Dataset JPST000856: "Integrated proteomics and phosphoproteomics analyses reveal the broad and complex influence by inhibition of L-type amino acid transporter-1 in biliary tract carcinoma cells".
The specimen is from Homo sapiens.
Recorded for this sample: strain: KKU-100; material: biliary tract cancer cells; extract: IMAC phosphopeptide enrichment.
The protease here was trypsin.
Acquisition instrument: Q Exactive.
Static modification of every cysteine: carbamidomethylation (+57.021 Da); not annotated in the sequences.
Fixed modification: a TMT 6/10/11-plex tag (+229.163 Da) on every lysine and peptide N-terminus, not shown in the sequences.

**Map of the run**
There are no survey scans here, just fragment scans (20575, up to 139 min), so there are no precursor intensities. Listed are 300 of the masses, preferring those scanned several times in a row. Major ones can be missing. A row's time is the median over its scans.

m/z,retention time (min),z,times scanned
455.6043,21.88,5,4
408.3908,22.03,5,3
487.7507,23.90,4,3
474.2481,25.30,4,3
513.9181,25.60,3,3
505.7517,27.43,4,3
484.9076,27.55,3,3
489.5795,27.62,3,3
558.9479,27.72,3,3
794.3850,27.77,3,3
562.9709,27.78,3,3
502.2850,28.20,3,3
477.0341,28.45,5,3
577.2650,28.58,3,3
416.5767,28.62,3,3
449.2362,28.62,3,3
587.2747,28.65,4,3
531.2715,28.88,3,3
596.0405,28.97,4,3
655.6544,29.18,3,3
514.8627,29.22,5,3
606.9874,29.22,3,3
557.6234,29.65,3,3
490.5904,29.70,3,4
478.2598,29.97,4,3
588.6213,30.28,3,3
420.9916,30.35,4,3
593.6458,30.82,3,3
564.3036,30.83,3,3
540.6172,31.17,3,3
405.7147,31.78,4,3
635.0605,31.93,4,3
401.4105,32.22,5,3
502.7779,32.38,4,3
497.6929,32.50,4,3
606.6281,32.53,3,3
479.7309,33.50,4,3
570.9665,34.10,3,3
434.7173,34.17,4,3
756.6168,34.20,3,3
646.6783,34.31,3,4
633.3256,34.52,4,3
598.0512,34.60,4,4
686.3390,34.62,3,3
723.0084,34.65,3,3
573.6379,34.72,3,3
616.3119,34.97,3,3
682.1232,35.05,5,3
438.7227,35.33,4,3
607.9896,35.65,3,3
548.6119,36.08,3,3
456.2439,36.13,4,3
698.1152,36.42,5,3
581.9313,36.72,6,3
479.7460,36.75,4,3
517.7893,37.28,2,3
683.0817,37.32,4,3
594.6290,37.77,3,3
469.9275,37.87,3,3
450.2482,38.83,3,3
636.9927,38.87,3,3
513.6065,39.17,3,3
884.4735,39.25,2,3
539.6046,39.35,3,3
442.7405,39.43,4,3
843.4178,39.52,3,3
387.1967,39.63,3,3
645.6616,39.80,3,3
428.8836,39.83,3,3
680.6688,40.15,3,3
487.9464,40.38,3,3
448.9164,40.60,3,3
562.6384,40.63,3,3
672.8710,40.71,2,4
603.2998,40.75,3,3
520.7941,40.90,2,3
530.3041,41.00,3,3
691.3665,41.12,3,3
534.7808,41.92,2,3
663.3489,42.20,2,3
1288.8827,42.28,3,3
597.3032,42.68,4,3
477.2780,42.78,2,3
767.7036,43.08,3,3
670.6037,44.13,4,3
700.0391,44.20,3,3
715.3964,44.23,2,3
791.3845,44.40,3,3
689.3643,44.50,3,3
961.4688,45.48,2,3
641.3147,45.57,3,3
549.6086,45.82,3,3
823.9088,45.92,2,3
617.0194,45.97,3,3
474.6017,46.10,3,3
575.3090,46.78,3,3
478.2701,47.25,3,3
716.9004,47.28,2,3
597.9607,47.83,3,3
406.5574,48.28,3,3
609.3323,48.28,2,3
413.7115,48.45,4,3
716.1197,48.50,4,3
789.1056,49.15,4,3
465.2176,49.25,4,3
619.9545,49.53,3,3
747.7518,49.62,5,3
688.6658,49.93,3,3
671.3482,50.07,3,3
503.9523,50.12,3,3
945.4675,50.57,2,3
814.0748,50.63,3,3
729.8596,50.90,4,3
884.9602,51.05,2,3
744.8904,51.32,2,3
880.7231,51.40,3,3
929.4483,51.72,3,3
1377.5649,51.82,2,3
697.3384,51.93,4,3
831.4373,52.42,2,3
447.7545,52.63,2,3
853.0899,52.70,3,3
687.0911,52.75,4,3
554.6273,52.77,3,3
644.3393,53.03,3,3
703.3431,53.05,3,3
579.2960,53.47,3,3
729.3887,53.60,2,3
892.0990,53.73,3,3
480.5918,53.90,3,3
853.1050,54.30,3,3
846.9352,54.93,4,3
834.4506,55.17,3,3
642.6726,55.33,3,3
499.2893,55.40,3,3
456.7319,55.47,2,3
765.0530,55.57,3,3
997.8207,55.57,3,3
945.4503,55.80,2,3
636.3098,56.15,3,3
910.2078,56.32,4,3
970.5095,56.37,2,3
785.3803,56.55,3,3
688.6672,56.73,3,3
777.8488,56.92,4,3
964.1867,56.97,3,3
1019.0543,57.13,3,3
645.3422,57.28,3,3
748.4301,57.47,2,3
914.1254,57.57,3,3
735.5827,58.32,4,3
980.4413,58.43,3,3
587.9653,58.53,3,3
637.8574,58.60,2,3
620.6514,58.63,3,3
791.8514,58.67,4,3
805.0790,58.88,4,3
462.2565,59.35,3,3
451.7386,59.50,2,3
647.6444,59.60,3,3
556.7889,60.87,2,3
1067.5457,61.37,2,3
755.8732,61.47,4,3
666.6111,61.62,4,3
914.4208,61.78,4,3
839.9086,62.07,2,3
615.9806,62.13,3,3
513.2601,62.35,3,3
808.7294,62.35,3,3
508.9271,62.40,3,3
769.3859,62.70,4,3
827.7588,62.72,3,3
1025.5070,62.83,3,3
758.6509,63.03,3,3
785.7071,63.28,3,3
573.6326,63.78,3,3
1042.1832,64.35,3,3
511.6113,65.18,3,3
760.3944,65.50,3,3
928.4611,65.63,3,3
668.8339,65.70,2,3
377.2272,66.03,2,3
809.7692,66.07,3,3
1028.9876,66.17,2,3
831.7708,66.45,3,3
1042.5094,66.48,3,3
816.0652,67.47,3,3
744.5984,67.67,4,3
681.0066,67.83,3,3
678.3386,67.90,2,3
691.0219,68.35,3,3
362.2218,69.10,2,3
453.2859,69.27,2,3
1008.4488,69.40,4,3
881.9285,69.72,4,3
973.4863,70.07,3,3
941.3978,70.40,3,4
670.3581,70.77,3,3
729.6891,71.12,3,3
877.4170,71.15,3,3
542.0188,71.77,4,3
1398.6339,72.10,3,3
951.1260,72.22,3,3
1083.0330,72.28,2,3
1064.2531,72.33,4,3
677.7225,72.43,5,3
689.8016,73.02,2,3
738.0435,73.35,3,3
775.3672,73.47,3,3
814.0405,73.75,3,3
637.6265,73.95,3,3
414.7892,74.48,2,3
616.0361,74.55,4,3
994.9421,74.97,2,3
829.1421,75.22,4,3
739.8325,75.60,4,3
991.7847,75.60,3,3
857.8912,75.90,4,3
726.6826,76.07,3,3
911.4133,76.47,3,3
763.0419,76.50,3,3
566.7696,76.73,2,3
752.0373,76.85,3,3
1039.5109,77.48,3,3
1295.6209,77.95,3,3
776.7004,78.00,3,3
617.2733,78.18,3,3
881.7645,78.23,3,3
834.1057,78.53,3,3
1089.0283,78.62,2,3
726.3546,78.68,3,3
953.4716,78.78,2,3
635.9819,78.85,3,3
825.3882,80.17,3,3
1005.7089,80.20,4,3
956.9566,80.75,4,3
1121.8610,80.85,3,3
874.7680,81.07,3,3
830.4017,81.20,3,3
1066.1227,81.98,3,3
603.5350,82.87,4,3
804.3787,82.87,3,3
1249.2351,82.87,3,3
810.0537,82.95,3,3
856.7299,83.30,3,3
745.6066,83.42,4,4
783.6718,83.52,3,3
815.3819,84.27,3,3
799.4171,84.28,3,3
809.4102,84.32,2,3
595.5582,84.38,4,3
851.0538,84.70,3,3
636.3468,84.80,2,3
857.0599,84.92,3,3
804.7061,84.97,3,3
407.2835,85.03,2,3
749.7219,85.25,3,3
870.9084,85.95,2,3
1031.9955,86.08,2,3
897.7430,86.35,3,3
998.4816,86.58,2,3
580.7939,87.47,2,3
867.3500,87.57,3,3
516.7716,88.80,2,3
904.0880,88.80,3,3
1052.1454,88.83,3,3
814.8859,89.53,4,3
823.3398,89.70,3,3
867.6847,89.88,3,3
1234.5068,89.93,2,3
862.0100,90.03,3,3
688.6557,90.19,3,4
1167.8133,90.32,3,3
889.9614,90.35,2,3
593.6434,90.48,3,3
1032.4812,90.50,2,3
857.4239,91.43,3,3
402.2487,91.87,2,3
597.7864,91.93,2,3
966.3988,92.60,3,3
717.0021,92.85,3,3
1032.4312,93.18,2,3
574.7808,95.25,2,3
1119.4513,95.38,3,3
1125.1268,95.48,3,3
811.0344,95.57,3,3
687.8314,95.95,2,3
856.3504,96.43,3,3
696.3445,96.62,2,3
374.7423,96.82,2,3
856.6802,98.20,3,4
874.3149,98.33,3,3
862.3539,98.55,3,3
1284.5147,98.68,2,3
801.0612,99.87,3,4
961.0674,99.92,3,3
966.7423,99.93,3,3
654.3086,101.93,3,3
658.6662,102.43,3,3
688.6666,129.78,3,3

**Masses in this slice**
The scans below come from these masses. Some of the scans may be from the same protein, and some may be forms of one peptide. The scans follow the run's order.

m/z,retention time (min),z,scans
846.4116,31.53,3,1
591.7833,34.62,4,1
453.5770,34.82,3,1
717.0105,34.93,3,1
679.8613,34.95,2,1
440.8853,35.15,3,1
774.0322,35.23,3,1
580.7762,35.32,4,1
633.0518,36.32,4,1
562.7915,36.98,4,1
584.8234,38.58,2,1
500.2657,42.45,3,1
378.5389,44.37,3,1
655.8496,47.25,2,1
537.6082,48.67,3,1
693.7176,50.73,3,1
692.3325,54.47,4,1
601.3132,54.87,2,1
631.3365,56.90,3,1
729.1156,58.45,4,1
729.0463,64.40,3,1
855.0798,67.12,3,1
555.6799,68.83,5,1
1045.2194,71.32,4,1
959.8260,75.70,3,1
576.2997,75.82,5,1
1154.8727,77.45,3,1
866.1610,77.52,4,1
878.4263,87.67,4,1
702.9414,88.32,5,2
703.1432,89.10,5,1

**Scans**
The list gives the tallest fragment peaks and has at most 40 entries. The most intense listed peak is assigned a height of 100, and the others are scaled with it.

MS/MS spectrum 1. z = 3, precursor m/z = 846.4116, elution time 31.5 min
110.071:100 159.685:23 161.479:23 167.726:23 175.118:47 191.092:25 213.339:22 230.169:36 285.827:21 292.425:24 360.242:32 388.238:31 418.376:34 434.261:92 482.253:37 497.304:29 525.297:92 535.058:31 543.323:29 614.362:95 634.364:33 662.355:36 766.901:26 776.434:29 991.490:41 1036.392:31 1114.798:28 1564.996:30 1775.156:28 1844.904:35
First choice: GTHHSQNPSPGSSS[+79.9663]PRPSVVGR - favoured, 75%; or GTHHSQNPS[+79.9663]PGSSSPRPSVVGR - outside chance, 5%
Same sequence; the site is what is uncertain.
Protein: Rotatin (RTTN, Q86VV8), if the peptide is right
Ion assignments (first sequence): 110.071 immonium H | 175.118 y1 | 230.169 whole tag | 360.242 a2 | 388.238 b2 | 434.261 y8^2 | 497.304 a3 | 525.297 b3 | 614.362 y6 | 634.364 a4 | 662.355 b4 | 991.490 b7

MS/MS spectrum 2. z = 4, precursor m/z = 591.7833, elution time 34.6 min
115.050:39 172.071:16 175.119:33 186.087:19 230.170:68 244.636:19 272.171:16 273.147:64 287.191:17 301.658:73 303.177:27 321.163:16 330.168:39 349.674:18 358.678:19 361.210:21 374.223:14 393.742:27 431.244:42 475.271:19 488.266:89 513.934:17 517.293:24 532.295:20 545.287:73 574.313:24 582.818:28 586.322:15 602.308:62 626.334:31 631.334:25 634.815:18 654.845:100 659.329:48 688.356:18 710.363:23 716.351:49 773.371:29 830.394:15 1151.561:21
First choice: GSGGGGGGGGQGSTNYGKS[+79.9663]QR - secure, 99%
Protein: Isoform 3 of Heterogeneous nuclear ribonucleoprotein A/B (HNRNPAB, Q99729-3)
Ion assignments: 115.050 int(GG) | 172.071 int(GGG) | 175.119 y1 | 186.087 int(GQ) | 230.170 whole tag | 287.191 b1 | 303.177 y2 | 374.223 b2 | 393.742 y5-H3PO4^2 | 431.244 b3 | 475.271 y6-H3PO4^2 | 488.266 b4 | 517.293 a5 | 532.295 y7-H3PO4^2 | 545.287 b5 | 574.313 a6 | 582.818 y8-H3PO4^2 | 602.308 b6 | 626.334 y9-H3PO4^2 | 631.334 a7 | 654.845 y10-H3PO4^2 | 659.329 b7 | 688.356 a8 | 716.351 b8 | 773.371 b9 | 830.394 b10

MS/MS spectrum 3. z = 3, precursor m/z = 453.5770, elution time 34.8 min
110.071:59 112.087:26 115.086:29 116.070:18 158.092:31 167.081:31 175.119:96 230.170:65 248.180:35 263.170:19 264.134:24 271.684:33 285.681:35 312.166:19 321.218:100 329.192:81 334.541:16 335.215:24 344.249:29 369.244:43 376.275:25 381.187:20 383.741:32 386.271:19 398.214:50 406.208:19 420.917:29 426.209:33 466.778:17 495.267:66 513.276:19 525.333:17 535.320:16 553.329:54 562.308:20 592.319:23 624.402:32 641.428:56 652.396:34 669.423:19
First choice: RPSVPPS[+79.9663]PGR - secure, 99%
Protein: 1-phosphatidylinositol 3-phosphate 5-kinase (PIKFYVE, Q9Y2I7)
Ion assignments: 112.087 immonium R-NH3 | 158.092 y1-NH3 | 175.119 y1 | 230.170 whole tag | 285.681 b3^2 | 312.166 y3-NH3 | 329.192 y3 | 335.215 b4^2 | 383.741 b5^2 | 386.271 b1 | 398.214 y4-H3PO4 | 420.917 p-H3PO4^3 | 466.778 b7-H3PO4^2 | 495.267 y5-H3PO4 | 553.329 b3-NH3 | 592.319 y6-H3PO4 | 641.428 a4 | 652.396 b4-NH3 | 669.423 b4

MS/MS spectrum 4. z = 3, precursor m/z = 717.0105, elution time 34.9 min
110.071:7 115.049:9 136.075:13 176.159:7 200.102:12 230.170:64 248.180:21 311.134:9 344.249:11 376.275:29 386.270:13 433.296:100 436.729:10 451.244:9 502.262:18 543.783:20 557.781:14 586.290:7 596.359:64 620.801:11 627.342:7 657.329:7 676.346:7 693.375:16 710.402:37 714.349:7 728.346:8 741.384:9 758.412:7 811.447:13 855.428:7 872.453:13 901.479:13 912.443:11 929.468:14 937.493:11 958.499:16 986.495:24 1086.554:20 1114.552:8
First choice: RGSGGGGGGGGQGS[+79.9663]TNYGK - secure, 99%
Protein: Isoform 3 of Heterogeneous nuclear ribonucleoprotein A/B (HNRNPAB, Q99729-3)
Ion assignments: 115.049 int(GG) | 136.075 immonium Y | 230.170 whole tag | 376.275 y1 | 386.270 b1 | 433.296 y2 | 436.729 b9^2 | 557.781 b12^2 | 586.290 b13^2 | 596.359 y3 | 620.801 b14-H3PO4^2 | 627.342 b5-NH3 | 693.375 y4-NH3 | 710.402 y4 | 728.346 b16-H3PO4^2 | 741.384 b7-NH3 | 758.412 b7 | 811.447 y5 | 855.428 b9-NH3 | 872.453 b9 | 901.479 a10 | 912.443 b10-NH3 | 929.468 b10 | 937.493 y7-H3PO4 | 958.499 a11 | 986.495 b11 | 1086.554 a12 | 1114.552 b12

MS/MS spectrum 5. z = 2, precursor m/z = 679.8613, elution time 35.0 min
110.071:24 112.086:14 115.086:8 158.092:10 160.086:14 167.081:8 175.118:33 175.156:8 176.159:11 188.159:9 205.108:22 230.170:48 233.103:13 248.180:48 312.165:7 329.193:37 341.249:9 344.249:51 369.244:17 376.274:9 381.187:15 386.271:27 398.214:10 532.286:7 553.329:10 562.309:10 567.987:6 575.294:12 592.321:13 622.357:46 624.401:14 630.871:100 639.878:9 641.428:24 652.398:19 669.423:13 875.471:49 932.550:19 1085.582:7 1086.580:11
Same neutral mass as scan 3, in a different charge state and at about the same time. Recurring here: that scan's b1, b4, y1 and y3.
First choice: RPSVPPS[+79.9663]PGR - secure, 99%
Protein: 1-phosphatidylinositol 3-phosphate 5-kinase (PIKFYVE, Q9Y2I7)
Ion assignments: 112.086 immonium R-NH3 | 158.092 y1-NH3 | 175.118 y1 | 230.170 whole tag | 312.165 y3-NH3 | 329.193 y3 | 386.271 b1 | 398.214 y4-H3PO4 | 553.329 b3-NH3 | 592.321 y6-H3PO4 | 630.871 p-H3PO4^2 | 641.428 a4 | 652.398 b4-NH3 | 669.423 b4 | 875.471 y9-H3PO4 | 932.550 b7-H3PO4

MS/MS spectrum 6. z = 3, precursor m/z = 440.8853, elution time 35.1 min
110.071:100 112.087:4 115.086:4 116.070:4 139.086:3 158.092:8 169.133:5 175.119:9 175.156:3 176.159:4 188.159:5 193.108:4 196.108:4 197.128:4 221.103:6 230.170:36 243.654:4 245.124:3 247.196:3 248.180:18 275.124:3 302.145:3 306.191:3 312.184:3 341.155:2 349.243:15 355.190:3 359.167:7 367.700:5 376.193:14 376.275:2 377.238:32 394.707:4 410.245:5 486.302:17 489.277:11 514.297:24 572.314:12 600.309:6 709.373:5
First choice: FHHT[+79.9663]IGGSR - secure, 99%
Protein: Large ribosomal subunit protein eL15 (RPL15, P61313)
Ion assignments: 110.071 immonium H | 112.087 immonium R-NH3 | 158.092 y1-NH3 | 175.119 y1 | 230.170 whole tag | 245.124 y2-NH3 | 275.124 int(HH) | 302.145 y3-NH3 | 349.243 a1 | 355.190 y7-H3PO4^2 | 359.167 y4-NH3 | 367.700 b4-H3PO4^2 | 376.193 y4 | 377.238 b1 | 486.302 a2 | 489.277 y5 | 514.297 b2 | 572.314 y6-H3PO4 | 709.373 y7-H3PO4

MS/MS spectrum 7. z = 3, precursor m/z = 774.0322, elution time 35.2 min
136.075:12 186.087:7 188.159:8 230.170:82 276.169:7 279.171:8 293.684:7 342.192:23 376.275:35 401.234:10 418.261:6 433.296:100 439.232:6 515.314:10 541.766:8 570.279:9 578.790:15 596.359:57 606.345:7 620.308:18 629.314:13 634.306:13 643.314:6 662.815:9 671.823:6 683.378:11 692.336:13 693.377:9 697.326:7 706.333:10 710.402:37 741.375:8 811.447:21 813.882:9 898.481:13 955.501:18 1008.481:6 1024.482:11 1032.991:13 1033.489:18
Relative to scan 4, the neutral mass is about 171.07 Da heavier. Recurring here: scan 4's y1, y2, y3, y4 and y5.
First choice: GNRGS[+79.9663]GGGGGGGGQGSTNYGK - secure, 99%
Protein: Isoform 3 of Heterogeneous nuclear ribonucleoprotein A/B (HNRNPAB, Q99729-3)
Ion assignments: 136.075 immonium Y | 186.087 int(GQ) | 230.170 whole tag | 279.171 b3^2 | 342.192 b5-H3PO4^2 | 376.275 y1 | 401.234 b2 | 433.296 y2 | 541.766 b12-H3PO4^2 | 570.279 b13-H3PO4^2 | 596.359 y3 | 634.306 b14-H3PO4^2 | 662.815 b15-H3PO4^2 | 683.378 b5-H3PO4 | 693.377 y4-NH3 | 706.333 b16-H3PO4^2 | 710.402 y4 | 741.375 p-H3PO4^3 | 811.447 y5 | 813.882 b18-H3PO4^2 | 898.481 y6 | 955.501 y7

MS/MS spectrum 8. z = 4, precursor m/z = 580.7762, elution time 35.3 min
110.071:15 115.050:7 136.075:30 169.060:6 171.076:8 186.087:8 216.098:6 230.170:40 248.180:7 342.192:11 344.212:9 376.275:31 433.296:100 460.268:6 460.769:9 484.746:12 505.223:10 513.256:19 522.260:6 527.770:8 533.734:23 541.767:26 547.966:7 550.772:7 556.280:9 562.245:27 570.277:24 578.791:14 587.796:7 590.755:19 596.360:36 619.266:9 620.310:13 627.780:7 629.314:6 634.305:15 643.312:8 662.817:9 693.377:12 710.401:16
The same neutral mass as scan 7, at another charge and at about the same time. Recurring here: that scan's y1, y2, y3 and y4.
First choice: GNRGS[+79.9663]GGGGGGGGQGSTNYGK - secure, 99%
Protein: Isoform 3 of Heterogeneous nuclear ribonucleoprotein A/B (HNRNPAB, Q99729-3)
Ion assignments: 115.050 int(GG) | 136.075 immonium Y | 186.087 int(GQ) | 216.098 int(TN) | 230.170 whole tag | 342.192 b5-H3PO4^2 | 376.275 y1 | 433.296 y2 | 484.746 b10-H3PO4^2 | 505.223 b9^2 | 513.256 b11-H3PO4^2 | 533.734 b10^2 | 541.767 b12-H3PO4^2 | 556.280 p-H3PO4^4 | 562.245 b11^2 | 570.277 b13-H3PO4^2 | 590.755 b12^2 | 596.360 y3 | 619.266 b13^2 | 634.305 b14-H3PO4^2 | 662.817 b15-H3PO4^2 | 693.377 y4-NH3 | 710.401 y4

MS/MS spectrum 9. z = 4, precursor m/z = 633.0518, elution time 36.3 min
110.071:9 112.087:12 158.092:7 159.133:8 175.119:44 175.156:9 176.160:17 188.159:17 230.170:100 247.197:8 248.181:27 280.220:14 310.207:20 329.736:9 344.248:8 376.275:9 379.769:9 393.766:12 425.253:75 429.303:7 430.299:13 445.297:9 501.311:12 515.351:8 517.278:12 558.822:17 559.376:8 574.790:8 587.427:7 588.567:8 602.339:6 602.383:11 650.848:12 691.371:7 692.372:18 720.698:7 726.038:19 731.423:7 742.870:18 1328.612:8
First choice: KAQTNDS[+79.9663]DS[+79.9663]DTESKR - probable, 95%
Protein: Chromodomain-helicase-DNA-binding protein 2 (CHD2, O14647)
Ion assignments: 112.087 immonium R-NH3 | 158.092 y1-NH3 | 175.119 y1 | 230.170 whole tag | 310.207 y3^2 | 329.736 b2^2 | 393.766 b3^2 | 425.253 y5^2 | 445.297 int(SK) | 501.311 b5^2 | 515.351 y2-NH3 | 517.278 y7-H3PO4^2 | 558.822 b6^2 | 574.790 y8-H3PO4^2 | 587.427 b1 | 602.383 y3-NH3 | 650.848 b8-H3PO4^2 | 731.423 y4-NH3

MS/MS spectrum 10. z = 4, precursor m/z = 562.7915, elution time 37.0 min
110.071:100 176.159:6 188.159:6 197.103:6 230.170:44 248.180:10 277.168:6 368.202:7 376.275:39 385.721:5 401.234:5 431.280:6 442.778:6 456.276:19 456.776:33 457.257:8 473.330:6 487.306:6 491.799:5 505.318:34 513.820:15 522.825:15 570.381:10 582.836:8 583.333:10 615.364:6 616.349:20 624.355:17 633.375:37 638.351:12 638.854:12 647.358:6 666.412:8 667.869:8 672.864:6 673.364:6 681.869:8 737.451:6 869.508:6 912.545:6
First choice: SRPLATGPSS[+79.9663]QSHQEK - uncertain, 55%; or SRPLATGPS[+79.9663]SQSHQEK - outside chance, 30%
Same sequence; the site is what is uncertain.
Protein: BRCA1-A complex subunit RAP80 (UIMC1, Q96RL1)
Ion assignments (first sequence): 110.071 immonium H | 230.170 whole tag | 277.168 b3-NH3^2 | 376.275 y1 | 385.721 y4^2 | 456.276 b2-NH3 | 456.776 b7^2 | 487.306 y2-H2O | 505.318 y2 | 583.333 b10-H3PO4^2 | 615.364 y3-H2O | 616.349 y3-NH3 | 633.375 y3 | 647.358 b11-H3PO4^2 | 666.412 b4-NH3 | 737.451 b5-NH3 | 912.545 b7

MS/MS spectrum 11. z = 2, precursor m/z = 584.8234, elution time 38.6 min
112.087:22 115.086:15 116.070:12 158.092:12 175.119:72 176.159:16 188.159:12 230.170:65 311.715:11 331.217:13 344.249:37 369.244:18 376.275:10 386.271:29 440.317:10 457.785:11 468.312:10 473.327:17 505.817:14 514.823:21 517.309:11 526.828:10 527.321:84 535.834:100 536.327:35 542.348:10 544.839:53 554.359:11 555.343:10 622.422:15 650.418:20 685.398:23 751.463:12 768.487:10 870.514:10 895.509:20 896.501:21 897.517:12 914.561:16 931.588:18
First choice: RVS[+79.9663]LTQR - probable, 90%; or RVSLT[+79.9663]QR - outside chance, 10%
Same sequence; the site is what is uncertain.
Protein: Protein phosphatase 1 regulatory subunit 16A (PPP1R16A, Q96I34)
Ion assignments (first sequence): 112.087 immonium R-NH3 | 158.092 y1-NH3 | 175.119 y1 | 230.170 whole tag | 386.271 b1 | 468.312 b2-NH3 | 517.309 y4 | 535.834 p-H3PO4^2 | 554.359 b3-H3PO4 | 685.398 y6-H3PO4 | 768.487 b5-H3PO4

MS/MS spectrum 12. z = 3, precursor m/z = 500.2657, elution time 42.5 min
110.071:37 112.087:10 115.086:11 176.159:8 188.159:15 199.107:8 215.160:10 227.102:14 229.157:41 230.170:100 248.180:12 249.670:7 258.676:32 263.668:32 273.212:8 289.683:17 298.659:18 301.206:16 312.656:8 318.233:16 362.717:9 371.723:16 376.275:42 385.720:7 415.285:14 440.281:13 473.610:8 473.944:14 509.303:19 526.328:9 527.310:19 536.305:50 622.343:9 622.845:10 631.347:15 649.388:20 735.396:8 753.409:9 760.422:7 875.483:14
First choice: ARS[+79.9663]PEICK - secure, 99%
Protein: Centrosome and spindle pole-associated protein 1 (CSPP1, Q1MSJ5)
Ion assignments: 112.087 immonium R-NH3 | 229.157 b2^2 | 230.170 whole tag | 263.668 b3-H3PO4^2 | 273.212 a1 | 301.206 b1 | 312.656 b3^2 | 376.275 y1 | 440.281 b2-NH3 | 526.328 b3-H3PO4 | 536.305 y2 | 649.388 y3 | 760.422 y4-H2O | 875.483 y5

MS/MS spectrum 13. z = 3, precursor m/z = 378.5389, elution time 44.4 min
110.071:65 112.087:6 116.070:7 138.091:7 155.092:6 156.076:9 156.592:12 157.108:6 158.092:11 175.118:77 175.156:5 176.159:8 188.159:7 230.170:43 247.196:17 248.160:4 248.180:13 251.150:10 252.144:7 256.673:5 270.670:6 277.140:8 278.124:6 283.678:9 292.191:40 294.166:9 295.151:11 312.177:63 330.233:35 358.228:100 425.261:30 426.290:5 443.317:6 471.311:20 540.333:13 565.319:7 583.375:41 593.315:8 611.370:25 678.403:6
First choice: QLS[+79.9663]ALHR - secure, 99%
Protein: Large ribosomal subunit protein eL15 (RPL15, P61313)
Ion assignments: 110.071 immonium H | 112.087 immonium R-NH3 | 156.592 y2^2 | 157.108 y1-H2O | 158.092 y1-NH3 | 175.118 y1 | 230.170 whole tag | 251.150 int(LH) | 294.166 y2-H2O | 295.151 y2-NH3 | 312.177 y2 | 330.233 a1 | 358.228 b1 | 425.261 y3 | 443.317 a2 | 471.311 b2 | 540.333 b3-H3PO4 | 565.319 y5-H3PO4 | 611.370 b4-H3PO4 | 678.403 y6-H3PO4

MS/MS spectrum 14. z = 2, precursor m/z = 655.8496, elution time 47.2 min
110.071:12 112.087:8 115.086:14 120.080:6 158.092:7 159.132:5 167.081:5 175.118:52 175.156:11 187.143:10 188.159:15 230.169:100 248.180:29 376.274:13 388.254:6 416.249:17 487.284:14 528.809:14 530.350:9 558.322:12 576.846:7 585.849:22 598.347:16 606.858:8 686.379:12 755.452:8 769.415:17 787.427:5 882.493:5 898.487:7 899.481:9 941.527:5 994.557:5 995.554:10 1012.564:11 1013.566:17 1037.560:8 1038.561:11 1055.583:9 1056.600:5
First choice: WAAQT[+79.9663]IRR - secure, 99%
Protein: Isoform 3 of Unconventional myosin-Ic (MYO1C, O00159-3) (or a close relative)
Ion assignments: 112.087 immonium R-NH3 | 158.092 y1-NH3 | 175.118 y1 | 230.169 whole tag | 388.254 a1 | 416.249 b1 | 487.284 b2 | 558.322 b3 | 606.858 p-H3PO4^2 | 686.379 b4 | 769.415 b5-H3PO4 | 882.493 b6-H3PO4

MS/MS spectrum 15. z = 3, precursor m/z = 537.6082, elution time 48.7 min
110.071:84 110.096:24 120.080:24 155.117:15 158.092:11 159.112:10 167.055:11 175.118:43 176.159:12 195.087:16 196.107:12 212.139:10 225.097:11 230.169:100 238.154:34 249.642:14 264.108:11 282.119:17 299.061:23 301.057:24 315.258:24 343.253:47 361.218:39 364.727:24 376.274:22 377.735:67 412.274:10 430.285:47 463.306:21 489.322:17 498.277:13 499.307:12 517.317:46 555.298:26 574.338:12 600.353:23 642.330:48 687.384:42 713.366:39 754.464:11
First choice: LSSTS[+79.9663]LASGHSVR - favoured, 65%; or LSST[+79.9663]SLASGHSVR - outside chance, 30%; or LSS[+79.9663]TSLASGHSVR - outside chance, 5%
Same sequence; the site is what is uncertain.
Protein: Serine/threonine-protein kinase D2 (PRKD2, Q9BZL6)
Ion assignments (first sequence): 110.071 immonium H | 158.092 y1-NH3 | 175.118 y1 | 195.087 int(GH) | 225.097 int(HS) | 230.169 whole tag | 249.642 y4^2 | 264.108 int(SGH-H2O) | 282.119 int(SGH) | 315.258 a1 | 343.253 b1 | 361.218 y3 | 412.274 b2-H2O | 430.285 b2 | 489.322 a3 | 498.277 y4 | 499.307 b3-H2O | 517.317 b3 | 555.298 y5 | 600.353 b4-H2O | 642.330 y6 | 687.384 b5-H3PO4 | 713.366 y7

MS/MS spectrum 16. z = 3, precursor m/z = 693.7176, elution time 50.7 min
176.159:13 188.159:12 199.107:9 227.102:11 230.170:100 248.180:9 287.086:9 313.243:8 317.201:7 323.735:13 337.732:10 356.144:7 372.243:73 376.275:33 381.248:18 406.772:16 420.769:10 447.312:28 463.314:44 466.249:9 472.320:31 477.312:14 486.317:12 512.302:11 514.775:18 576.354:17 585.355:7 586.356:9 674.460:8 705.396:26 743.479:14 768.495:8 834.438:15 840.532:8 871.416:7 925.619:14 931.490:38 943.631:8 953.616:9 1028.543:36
First choice: SKS[+79.9663]PLPPEEEAK - secure, 99%
Protein: Heterogeneous nuclear ribonucleoprotein U-like protein 2 (HNRNPUL2, Q1KMD3)
Ion assignments: 199.107 int(PE-CO) | 227.102 int(PE) | 230.170 whole tag | 317.201 b1 | 337.732 b2^2 | 356.144 int(PEE) | 372.243 b3-H3PO4^2 | 376.275 y1 | 420.769 b4-H3PO4^2 | 447.312 y2 | 466.249 y6^2 | 477.312 b5-H3PO4^2 | 514.775 y7^2 | 576.354 y3 | 674.460 b2 | 705.396 y4 | 743.479 b3-H3PO4 | 834.438 y5 | 840.532 b4-H3PO4 | 931.490 y6 | 953.616 b5-H3PO4 | 1028.543 y7

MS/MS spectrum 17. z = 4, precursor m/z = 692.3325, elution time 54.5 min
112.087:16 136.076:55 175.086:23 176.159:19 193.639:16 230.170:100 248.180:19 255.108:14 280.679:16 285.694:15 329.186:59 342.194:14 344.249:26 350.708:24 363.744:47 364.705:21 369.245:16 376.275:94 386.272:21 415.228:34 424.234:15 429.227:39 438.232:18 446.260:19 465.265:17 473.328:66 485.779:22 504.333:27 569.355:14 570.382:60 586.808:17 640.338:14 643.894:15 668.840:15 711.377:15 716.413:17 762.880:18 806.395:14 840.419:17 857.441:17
First choice: RNLLEDDSDEEEDFFLGPSGPR - outside chance, 30%
Protein: Isoform 2 of Vesicle-associated membrane protein 4 (VAMP4, O75379-2), if the peptide is right
Ion assignments: 112.087 immonium R-NH3 | 193.639 b1^2 | 230.170 whole tag | 342.194 y7^2 | 363.744 b4^2 | 386.272 b1 | 485.779 b6^2 | 586.808 b8^2

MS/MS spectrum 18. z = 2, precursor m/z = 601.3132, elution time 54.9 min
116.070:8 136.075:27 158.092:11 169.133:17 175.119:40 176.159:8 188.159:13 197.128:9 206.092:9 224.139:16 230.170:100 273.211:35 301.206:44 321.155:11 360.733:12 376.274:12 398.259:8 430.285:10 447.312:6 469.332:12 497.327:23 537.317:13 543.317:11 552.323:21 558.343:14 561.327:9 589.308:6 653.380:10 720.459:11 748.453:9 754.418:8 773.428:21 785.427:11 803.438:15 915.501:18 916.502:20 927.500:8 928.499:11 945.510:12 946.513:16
First choice: APVSS[+79.9663]LYR - uncertain, 60%; or APVS[+79.9663]SLYR - outside chance, 35%
Same sequence; the site is what is uncertain.
Protein: Protocadherin gamma-C3 (PCDHGC3, Q9UN70)
Ion assignments (first sequence): 136.075 immonium Y | 158.092 y1-NH3 | 175.119 y1 | 230.170 whole tag | 273.211 a1 | 301.206 b1 | 321.155 y2-NH3 | 398.259 b2 | 469.332 a3 | 497.327 b3 | 552.323 p-H3PO4^2 | 653.380 b5-H3PO4 | 803.438 y7-H3PO4

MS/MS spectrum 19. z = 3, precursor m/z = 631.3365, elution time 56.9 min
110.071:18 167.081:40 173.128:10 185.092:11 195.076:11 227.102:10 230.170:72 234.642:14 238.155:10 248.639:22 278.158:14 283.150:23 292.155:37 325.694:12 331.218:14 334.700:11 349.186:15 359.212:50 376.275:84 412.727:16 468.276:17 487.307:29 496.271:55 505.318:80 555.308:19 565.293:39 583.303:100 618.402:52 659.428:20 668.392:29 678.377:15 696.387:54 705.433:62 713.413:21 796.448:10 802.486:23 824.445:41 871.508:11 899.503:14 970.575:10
First choice: EHSLQVS[+79.9663]PSLEK - secure, 99%
Protein: Kinesin-like protein KIF20A (KIF20A, O95235)
Ion assignments: 110.071 immonium H | 167.081 int(PS-H2O) | 185.092 int(PS) | 230.170 whole tag | 248.639 b2^2 | 283.150 b3-H2O^2 | 292.155 b3^2 | 331.218 a1 | 359.212 b1 | 376.275 y1 | 412.727 b5^2 | 468.276 a2 | 487.307 y2-H2O | 496.271 b2 | 505.318 y2 | 555.308 a3 | 565.293 b3-H2O | 583.303 b3 | 618.402 y3 | 668.392 a4 | 678.377 b4-H2O | 696.387 b4 | 705.433 y4 | 796.448 a5 | 802.486 y5 | 824.445 b5 | 871.508 y6-H3PO4 | 970.575 y7-H3PO4

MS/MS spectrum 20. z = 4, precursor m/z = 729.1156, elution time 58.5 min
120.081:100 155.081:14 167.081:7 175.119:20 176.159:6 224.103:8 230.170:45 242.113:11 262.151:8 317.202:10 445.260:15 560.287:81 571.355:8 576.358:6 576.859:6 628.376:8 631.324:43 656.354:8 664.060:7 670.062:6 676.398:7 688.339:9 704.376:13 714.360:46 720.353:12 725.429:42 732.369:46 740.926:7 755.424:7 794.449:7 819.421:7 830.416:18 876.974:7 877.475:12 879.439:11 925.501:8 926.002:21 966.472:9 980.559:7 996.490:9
First choice: SQDATFSPGSEQAEKS[+79.9663]PGPIVSR - secure, 99%
Protein: Zinc finger C3HC-type protein 1 (ZC3HC1, Q86WB0)
Ion assignments: 120.081 immonium F | 155.081 int(PG) | 175.119 y1 | 224.103 int(SPG-H2O) | 230.170 whole tag | 242.113 int(SPG) | 262.151 y2 | 317.202 b1 | 445.260 b2 | 560.287 b3 | 571.355 y5 | 576.358 y9-H3PO4^2 | 576.859 y9-H3PO4^2 M+1 | 628.376 y6 | 631.324 b4 | 676.398 y11-H3PO4^2 | 704.376 a5 | 714.360 b5-H2O | 725.429 y7 | 732.369 b5 | 794.449 y8-H3PO4 | 876.974 y15-H3PO4^2 | 877.475 y15-H3PO4^2 M+1 | 879.439 b6 | 925.501 y16-H3PO4^2 | 966.472 b7

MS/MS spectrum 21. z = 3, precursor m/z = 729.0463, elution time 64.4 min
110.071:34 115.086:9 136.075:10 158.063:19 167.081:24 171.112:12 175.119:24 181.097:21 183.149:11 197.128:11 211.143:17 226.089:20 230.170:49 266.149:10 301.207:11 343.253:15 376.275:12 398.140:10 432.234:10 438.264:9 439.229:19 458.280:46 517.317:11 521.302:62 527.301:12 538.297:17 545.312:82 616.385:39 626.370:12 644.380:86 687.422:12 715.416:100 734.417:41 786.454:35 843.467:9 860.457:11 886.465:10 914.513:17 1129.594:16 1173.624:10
First choice: unidentified

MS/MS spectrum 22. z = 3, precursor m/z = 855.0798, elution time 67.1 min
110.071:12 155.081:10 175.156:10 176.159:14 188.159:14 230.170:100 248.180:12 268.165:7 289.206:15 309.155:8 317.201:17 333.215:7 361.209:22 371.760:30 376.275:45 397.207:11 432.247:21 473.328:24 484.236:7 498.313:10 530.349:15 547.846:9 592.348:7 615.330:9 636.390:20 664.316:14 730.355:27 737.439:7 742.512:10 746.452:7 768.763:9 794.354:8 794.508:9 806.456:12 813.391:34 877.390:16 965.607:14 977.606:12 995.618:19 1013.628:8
First choice: SM[+15.9949]GTGDT[+79.9663]PGLEVPSS[+79.9663]PLRK - favoured, 70%; or SM[+15.9949]GTGDT[+79.9663]PGLEVPS[+79.9663]SPLRK - outside chance, 15%
Same sequence; the site is what is uncertain.
Protein: Zinc finger C3HC-type protein 1 (ZC3HC1, Q86WB0)
Ion assignments (first sequence): 230.170 whole tag | 268.165 int(PGL) | 289.206 a1 | 317.201 b1 | 371.760 y4^2 | 376.275 y1 | 397.207 int(PGLE) | 498.313 y7-H3PO4^2 | 547.846 y8-H3PO4^2 | 615.330 b5-CH4SO | 730.355 b6-CH4SO | 742.512 y4 | 794.354 b6 | 877.390 b7-H3PO4 | 995.618 y7-H3PO4

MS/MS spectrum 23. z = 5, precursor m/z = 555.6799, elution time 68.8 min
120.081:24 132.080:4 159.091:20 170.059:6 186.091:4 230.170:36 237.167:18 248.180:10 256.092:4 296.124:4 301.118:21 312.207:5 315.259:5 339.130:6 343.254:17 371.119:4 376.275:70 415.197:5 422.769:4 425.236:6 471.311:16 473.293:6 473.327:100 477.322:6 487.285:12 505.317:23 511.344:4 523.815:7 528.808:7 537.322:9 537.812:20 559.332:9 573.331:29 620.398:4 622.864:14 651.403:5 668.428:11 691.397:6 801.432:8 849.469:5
First choice: KQEETAVLEEDS[+79.9663]ADWEK - secure, 99%
Protein: Synapse-associated protein 1 (SYAP1, Q96A49)
Ion assignments: 159.091 immonium W | 230.170 whole tag | 376.275 y1 | 422.769 b3^2 | 487.285 b4^2 | 505.317 y2 | 528.808 b5-H2O^2 | 537.812 b5^2 | 573.331 b6^2 | 622.864 b7^2 | 691.397 y3

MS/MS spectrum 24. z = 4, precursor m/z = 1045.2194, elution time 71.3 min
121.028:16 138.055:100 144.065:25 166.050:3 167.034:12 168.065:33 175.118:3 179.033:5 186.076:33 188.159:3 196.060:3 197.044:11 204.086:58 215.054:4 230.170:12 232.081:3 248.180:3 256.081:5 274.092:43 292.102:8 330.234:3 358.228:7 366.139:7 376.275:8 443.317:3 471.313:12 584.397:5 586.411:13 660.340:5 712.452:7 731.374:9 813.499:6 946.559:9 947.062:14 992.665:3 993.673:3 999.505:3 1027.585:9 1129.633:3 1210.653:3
First choice: none found

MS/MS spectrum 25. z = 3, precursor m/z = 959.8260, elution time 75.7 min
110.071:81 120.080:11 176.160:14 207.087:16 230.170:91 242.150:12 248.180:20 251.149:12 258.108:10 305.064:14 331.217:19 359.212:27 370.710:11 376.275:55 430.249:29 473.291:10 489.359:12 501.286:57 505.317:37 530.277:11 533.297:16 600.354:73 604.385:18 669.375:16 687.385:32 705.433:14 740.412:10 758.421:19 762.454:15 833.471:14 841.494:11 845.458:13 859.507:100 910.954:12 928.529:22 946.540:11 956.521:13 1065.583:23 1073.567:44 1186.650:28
First choice: EAAVSASDILQESAIHS[+79.9663]PGTVEK - secure, 98%
Protein: Protein CUSTOS (CUSTOS, Q96C57)
Ion assignments: 110.071 immonium H | 230.170 whole tag | 242.150 int(LQ) | 251.149 int(IH) | 258.108 int(QE) | 305.064 int(HS[+79.9663]) | 331.217 a1 | 359.212 b1 | 376.275 y1 | 430.249 b2 | 473.291 a3 | 501.286 b3 | 505.317 y2 | 533.297 y8-H3PO4^2 | 600.354 b4 | 604.385 y3 | 669.375 b5-H2O | 687.385 b5 | 705.433 y4 | 740.412 b6-H2O | 758.421 b6 | 762.454 y5 | 841.494 y6-H2O | 845.458 b7 | 859.507 y6 | 928.529 y7-H3PO4 | 1065.583 y8-H3PO4 | 1073.567 b9 | 1186.650 b10

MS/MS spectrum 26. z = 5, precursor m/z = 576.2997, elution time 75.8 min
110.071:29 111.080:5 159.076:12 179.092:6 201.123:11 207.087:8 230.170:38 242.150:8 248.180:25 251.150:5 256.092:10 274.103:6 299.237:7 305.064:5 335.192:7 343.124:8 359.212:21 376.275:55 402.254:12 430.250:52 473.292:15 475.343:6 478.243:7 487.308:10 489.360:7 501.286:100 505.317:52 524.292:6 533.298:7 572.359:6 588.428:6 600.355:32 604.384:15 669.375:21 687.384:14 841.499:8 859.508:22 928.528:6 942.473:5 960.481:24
Same neutral mass as scan 25, in a different charge state and at about the same time. Shared peaks include scan 25's b2, b3, b4, b5, y1, y2, y3 and y6.
First choice: EAAVSASDILQESAIHS[+79.9663]PGTVEK - secure, 98%
Protein: Protein CUSTOS (CUSTOS, Q96C57)
Ion assignments: 110.071 immonium H | 159.076 int(SA) | 201.123 int(TV) | 230.170 whole tag | 242.150 int(LQ) | 251.150 int(IH) | 256.092 int(ASD-H2O) | 274.103 int(ASD) | 305.064 int(HS[+79.9663]) | 359.212 b1 | 376.275 y1 | 402.254 a2 | 430.250 b2 | 473.292 a3 | 487.308 y2-H2O | 501.286 b3 | 505.317 y2 | 533.298 y8-H3PO4^2 | 572.359 a4 | 600.355 b4 | 604.384 y3 | 669.375 b5-H2O | 687.384 b5 | 841.499 y6-H2O | 859.508 y6 | 928.528 y7-H3PO4 | 942.473 b8-H2O | 960.481 b8

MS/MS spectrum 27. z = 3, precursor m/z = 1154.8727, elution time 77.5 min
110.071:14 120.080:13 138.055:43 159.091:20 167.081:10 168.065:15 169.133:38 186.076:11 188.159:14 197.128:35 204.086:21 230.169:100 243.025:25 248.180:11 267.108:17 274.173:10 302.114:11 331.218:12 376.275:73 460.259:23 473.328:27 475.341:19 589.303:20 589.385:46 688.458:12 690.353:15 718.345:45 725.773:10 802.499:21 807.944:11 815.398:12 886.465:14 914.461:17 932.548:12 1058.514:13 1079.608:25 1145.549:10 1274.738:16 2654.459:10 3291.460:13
First choice: TEEEPVSGSS[+79.9663]GSWDQSSQPVFENVNVK selected as M+1 - outside chance, 30%; or TEEEPVSGSSGS[+79.9663]WDQSSQPVFENVNVK selected as M+1 - outside chance, 25%; or TEEEPVSGSSGSWDQS[+79.9663]SQPVFENVNVK selected as M+1 - outside chance, 20%; or TEEEPVSGSSGSWDQSS[+79.9663]QPVFENVNVK selected as M+1 - outside chance, 15%
Same sequence; the site is what is uncertain.
Protein: BRCA1-A complex subunit RAP80 (UIMC1, Q96RL1)
Ion assignments (first sequence): 120.080 immonium F | 159.091 immonium W | 169.133 int(PV-CO) | 197.128 int(PV) | 230.169 whole tag | 302.114 int(WD) | 331.218 b1 | 376.275 y1 | 460.259 b2 | 475.341 y2 | 589.303 b3 | 589.385 y3 | 688.458 y4 | 690.353 a4 | 718.345 b4 | 802.499 y5 | 815.398 b5 | 886.465 a6 | 914.461 b6 | 1058.514 b8 | 1145.549 b9 | 1274.738 y9

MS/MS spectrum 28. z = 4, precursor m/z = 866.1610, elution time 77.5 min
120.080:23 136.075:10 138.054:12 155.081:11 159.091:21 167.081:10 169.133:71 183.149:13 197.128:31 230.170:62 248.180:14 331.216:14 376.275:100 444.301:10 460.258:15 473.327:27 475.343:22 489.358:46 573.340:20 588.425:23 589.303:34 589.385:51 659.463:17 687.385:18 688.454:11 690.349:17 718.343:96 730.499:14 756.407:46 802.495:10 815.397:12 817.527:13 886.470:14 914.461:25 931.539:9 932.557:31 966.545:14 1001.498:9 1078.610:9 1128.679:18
First choice: TEEEPVSGS[+79.9663]SGSWDQSSQPVFENVNVK - outside chance, 30%; or TEEEPVSGSS[+79.9663]GSWDQSSQPVFENVNVK - outside chance, 20%; or TEEEPVSGSSGS[+79.9663]WDQSSQPVFENVNVK - outside chance, 15%; or TEEEPVSGSSGSWDQSS[+79.9663]QPVFENVNVK - outside chance, 15%
Same sequence; the site is what is uncertain.
Protein: BRCA1-A complex subunit RAP80 (UIMC1, Q96RL1), if the peptide is right
Ion assignments (first sequence): 120.080 immonium F | 159.091 immonium W | 169.133 int(PV-CO) | 197.128 int(PV) | 230.170 whole tag | 331.216 b1 | 376.275 y1 | 460.258 b2 | 475.343 y2 | 589.303 b3 | 589.385 y3 | 688.454 y4 | 690.349 a4 | 718.343 b4 | 802.495 y5 | 815.397 b5 | 886.470 a6 | 914.461 b6 | 931.539 y6 | 1001.498 b7 | 1078.610 y7

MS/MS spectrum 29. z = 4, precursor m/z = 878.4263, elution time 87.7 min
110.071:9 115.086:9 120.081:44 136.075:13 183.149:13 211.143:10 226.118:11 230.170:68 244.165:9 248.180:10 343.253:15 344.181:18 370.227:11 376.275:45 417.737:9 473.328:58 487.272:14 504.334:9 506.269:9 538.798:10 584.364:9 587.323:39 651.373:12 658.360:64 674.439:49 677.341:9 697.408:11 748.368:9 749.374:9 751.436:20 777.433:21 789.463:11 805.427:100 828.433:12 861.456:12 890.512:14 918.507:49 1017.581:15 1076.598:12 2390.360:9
First choice: LEDAFIVIS[+79.9663]DS[+79.9663]DGEEPKEEN[+0.9840]GLQK - probable, 90%
Protein: BRCA1-A complex subunit RAP80 (UIMC1, Q96RL1)
Ion assignments: 120.081 immonium F | 230.170 whole tag | 343.253 b1 | 376.275 y1 | 504.334 y2 | 584.364 int(EPK) | 587.323 b3 | 658.360 b4 | 674.439 y4 | 751.436 y9^2 | 777.433 a5 | 789.463 y5 | 805.427 b5 | 828.433 int(PKEEN[+0.9840]) | 890.512 a6 | 918.507 b6 | 1017.581 b7

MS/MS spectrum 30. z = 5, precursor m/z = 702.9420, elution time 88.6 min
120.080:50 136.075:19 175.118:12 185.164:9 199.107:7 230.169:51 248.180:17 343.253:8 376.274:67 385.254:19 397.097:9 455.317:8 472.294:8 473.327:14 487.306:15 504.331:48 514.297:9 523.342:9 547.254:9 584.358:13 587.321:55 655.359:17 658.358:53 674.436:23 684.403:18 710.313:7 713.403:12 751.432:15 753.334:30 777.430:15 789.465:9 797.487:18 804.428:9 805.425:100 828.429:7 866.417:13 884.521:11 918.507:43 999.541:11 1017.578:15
Same neutral mass as scan 29, in a different charge state. The peaks in common include scan 29's b5, b6, b7, y1, y2, y4, y5 and y9^2.
First choice: LEDAFIVIS[+79.9663]DS[+79.9663]DGEEPKEEN[+0.9840]GLQK - probable, 85%
Protein: BRCA1-A complex subunit RAP80 (UIMC1, Q96RL1)
Ion assignments: 120.080 immonium F | 230.169 whole tag | 343.253 b1 | 376.274 y1 | 455.317 int(PK) | 472.294 b2 | 487.306 y2-NH3 | 504.331 y2 | 584.358 int(EPK) | 587.321 b3 | 658.358 b4 | 674.436 y4 | 713.403 int(EEPK) | 751.432 y9^2 | 777.430 a5 | 789.465 y5 | 805.425 b5 | 828.429 int(PKEEN[+0.9840]) | 918.507 b6 | 1017.578 b7

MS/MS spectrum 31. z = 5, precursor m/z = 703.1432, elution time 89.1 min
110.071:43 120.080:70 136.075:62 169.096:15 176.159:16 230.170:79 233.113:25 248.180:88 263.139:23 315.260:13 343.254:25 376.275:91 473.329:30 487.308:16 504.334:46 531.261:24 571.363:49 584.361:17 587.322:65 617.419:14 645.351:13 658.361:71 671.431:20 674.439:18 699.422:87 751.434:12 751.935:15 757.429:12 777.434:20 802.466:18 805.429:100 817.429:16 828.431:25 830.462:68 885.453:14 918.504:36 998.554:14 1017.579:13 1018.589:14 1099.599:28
First choice: LEDAFIVIS[+79.9663]DS[+79.9663]DGEEPKEEN[+0.9840]GLQK selected as M+1 - favoured, 70%; or LEDAFIVIS[+79.9663]DS[+79.9663]DGEEPKEENGLQK selected as M+2 - outside chance, 20%
The 1 Da shift has two readings: isotope or deamidation.
Protein: BRCA1-A complex subunit RAP80 (UIMC1, Q96RL1)
Ion assignments (first sequence): 120.080 immonium F | 230.170 whole tag | 315.260 a1 | 343.254 b1 | 376.275 y1 | 487.308 y2-NH3 | 504.334 y2 | 584.361 int(EPK) | 587.322 b3 | 617.419 y3 | 658.361 b4 | 674.439 y4 | 751.434 y9^2 | 751.935 y9^2 M+1 | 777.434 a5 | 805.429 b5 | 828.431 int(PKEEN[+0.9840]) | 885.453 int(PKEEN[+0.9840]G) | 918.504 b6 | 1017.579 b7 | 1018.589 b7 M+1

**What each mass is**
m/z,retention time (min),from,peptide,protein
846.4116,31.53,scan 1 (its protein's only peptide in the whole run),GTHHSQNPSPGSSS[+79.9663]PRPSVVGR (uncertain),"RTTN, if the peptide is right (rests on one peptide)"
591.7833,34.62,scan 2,GSGGGGGGGGQGSTNYGKS[+79.9663]QR,HNRNPAB
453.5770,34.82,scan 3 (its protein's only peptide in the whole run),RPSVPPS[+79.9663]PGR,PIKFYVE (rests on one peptide)
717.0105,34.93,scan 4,RGSGGGGGGGGQGS[+79.9663]TNYGK,HNRNPAB
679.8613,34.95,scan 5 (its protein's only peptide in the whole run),RPSVPPS[+79.9663]PGR,PIKFYVE (rests on one peptide)
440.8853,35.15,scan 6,FHHT[+79.9663]IGGSR,RPL15
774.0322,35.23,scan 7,GNRGS[+79.9663]GGGGGGGGQGSTNYGK,HNRNPAB
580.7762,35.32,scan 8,GNRGS[+79.9663]GGGGGGGGQGSTNYGK,HNRNPAB
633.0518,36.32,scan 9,KAQTNDS[+79.9663]DS[+79.9663]DTESKR,CHD2
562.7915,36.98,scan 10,SRPLATGPSS[+79.9663]QSHQEK (site uncertain),UIMC1
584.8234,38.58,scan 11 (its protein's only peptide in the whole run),RVS[+79.9663]LTQR (site uncertain),PPP1R16A (rests on one peptide)
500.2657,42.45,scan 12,ARS[+79.9663]PEICK,CSPP1
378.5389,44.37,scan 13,QLS[+79.9663]ALHR,RPL15
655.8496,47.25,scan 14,WAAQT[+79.9663]IRR,MYO1C (or a close relative)
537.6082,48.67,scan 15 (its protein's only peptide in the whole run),LSSTS[+79.9663]LASGHSVR (site uncertain),PRKD2 (rests on one peptide)
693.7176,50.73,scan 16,SKS[+79.9663]PLPPEEEAK,HNRNPUL2
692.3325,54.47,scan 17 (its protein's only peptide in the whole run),RNLLEDDSDEEEDFFLGPSGPR (only a guess),"VAMP4, if the peptide is right (rests on one peptide)"
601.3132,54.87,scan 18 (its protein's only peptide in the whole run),APVSS[+79.9663]LYR (site uncertain),PCDHGC3 (rests on one peptide)
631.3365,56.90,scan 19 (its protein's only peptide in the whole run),EHSLQVS[+79.9663]PSLEK,KIF20A (rests on one peptide)
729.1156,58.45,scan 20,SQDATFSPGSEQAEKS[+79.9663]PGPIVSR,ZC3HC1
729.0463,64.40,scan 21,unknown,-
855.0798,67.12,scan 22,SM[+15.9949]GTGDT[+79.9663]PGLEVPSS[+79.9663]PLRK (site uncertain),ZC3HC1
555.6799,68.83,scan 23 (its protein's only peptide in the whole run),KQEETAVLEEDS[+79.9663]ADWEK,SYAP1 (rests on one peptide)
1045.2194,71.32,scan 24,unknown,-
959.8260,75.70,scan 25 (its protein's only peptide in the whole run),EAAVSASDILQESAIHS[+79.9663]PGTVEK,CUSTOS (rests on one peptide)
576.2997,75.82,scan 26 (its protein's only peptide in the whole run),EAAVSASDILQESAIHS[+79.9663]PGTVEK,CUSTOS (rests on one peptide)
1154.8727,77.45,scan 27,TEEEPVSGSS[+79.9663]GSWDQSSQPVFENVNVK selected as M+1 (site uncertain),UIMC1
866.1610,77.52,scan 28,TEEEPVSGS[+79.9663]SGSWDQSSQPVFENVNVK (only a guess),"UIMC1, if the peptide is right"
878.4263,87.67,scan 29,LEDAFIVIS[+79.9663]DS[+79.9663]DGEEPKEEN[+0.9840]GLQK,UIMC1
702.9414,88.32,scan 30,LEDAFIVIS[+79.9663]DS[+79.9663]DGEEPKEEN[+0.9840]GLQK,UIMC1
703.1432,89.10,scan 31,LEDAFIVIS[+79.9663]DS[+79.9663]DGEEPKEEN[+0.9840]GLQK selected as M+1 (uncertain),UIMC1

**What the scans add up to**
- Scans 2, 4, 7 and 8: 3 peptides of Isoform 3 of Heterogeneous nuclear ribonucleoprotein A/B (HNRNPAB, Q99729-3). These scans cover residues 251-274 of its 285 residues.
- Scans 6 and 13: 2 peptides of Large ribosomal subunit protein eL15 (RPL15, P61313). These scans cover residues 32-38 and 180-188 of its 204 residues.
- Scans 10, 27, 29, 30 and 31: 3 peptides of BRCA1-A complex subunit RAP80 (UIMC1, Q96RL1). These scans cover residues 36-59, 131-146 and 189-215 of its 719 residues. Scan 28 may belong here too.
- Scans 20 and 22: 2 peptides of Zinc finger C3HC-type protein 1 (ZC3HC1, Q86WB0). These scans cover residues 329-351 and 381-399 of its 502 residues.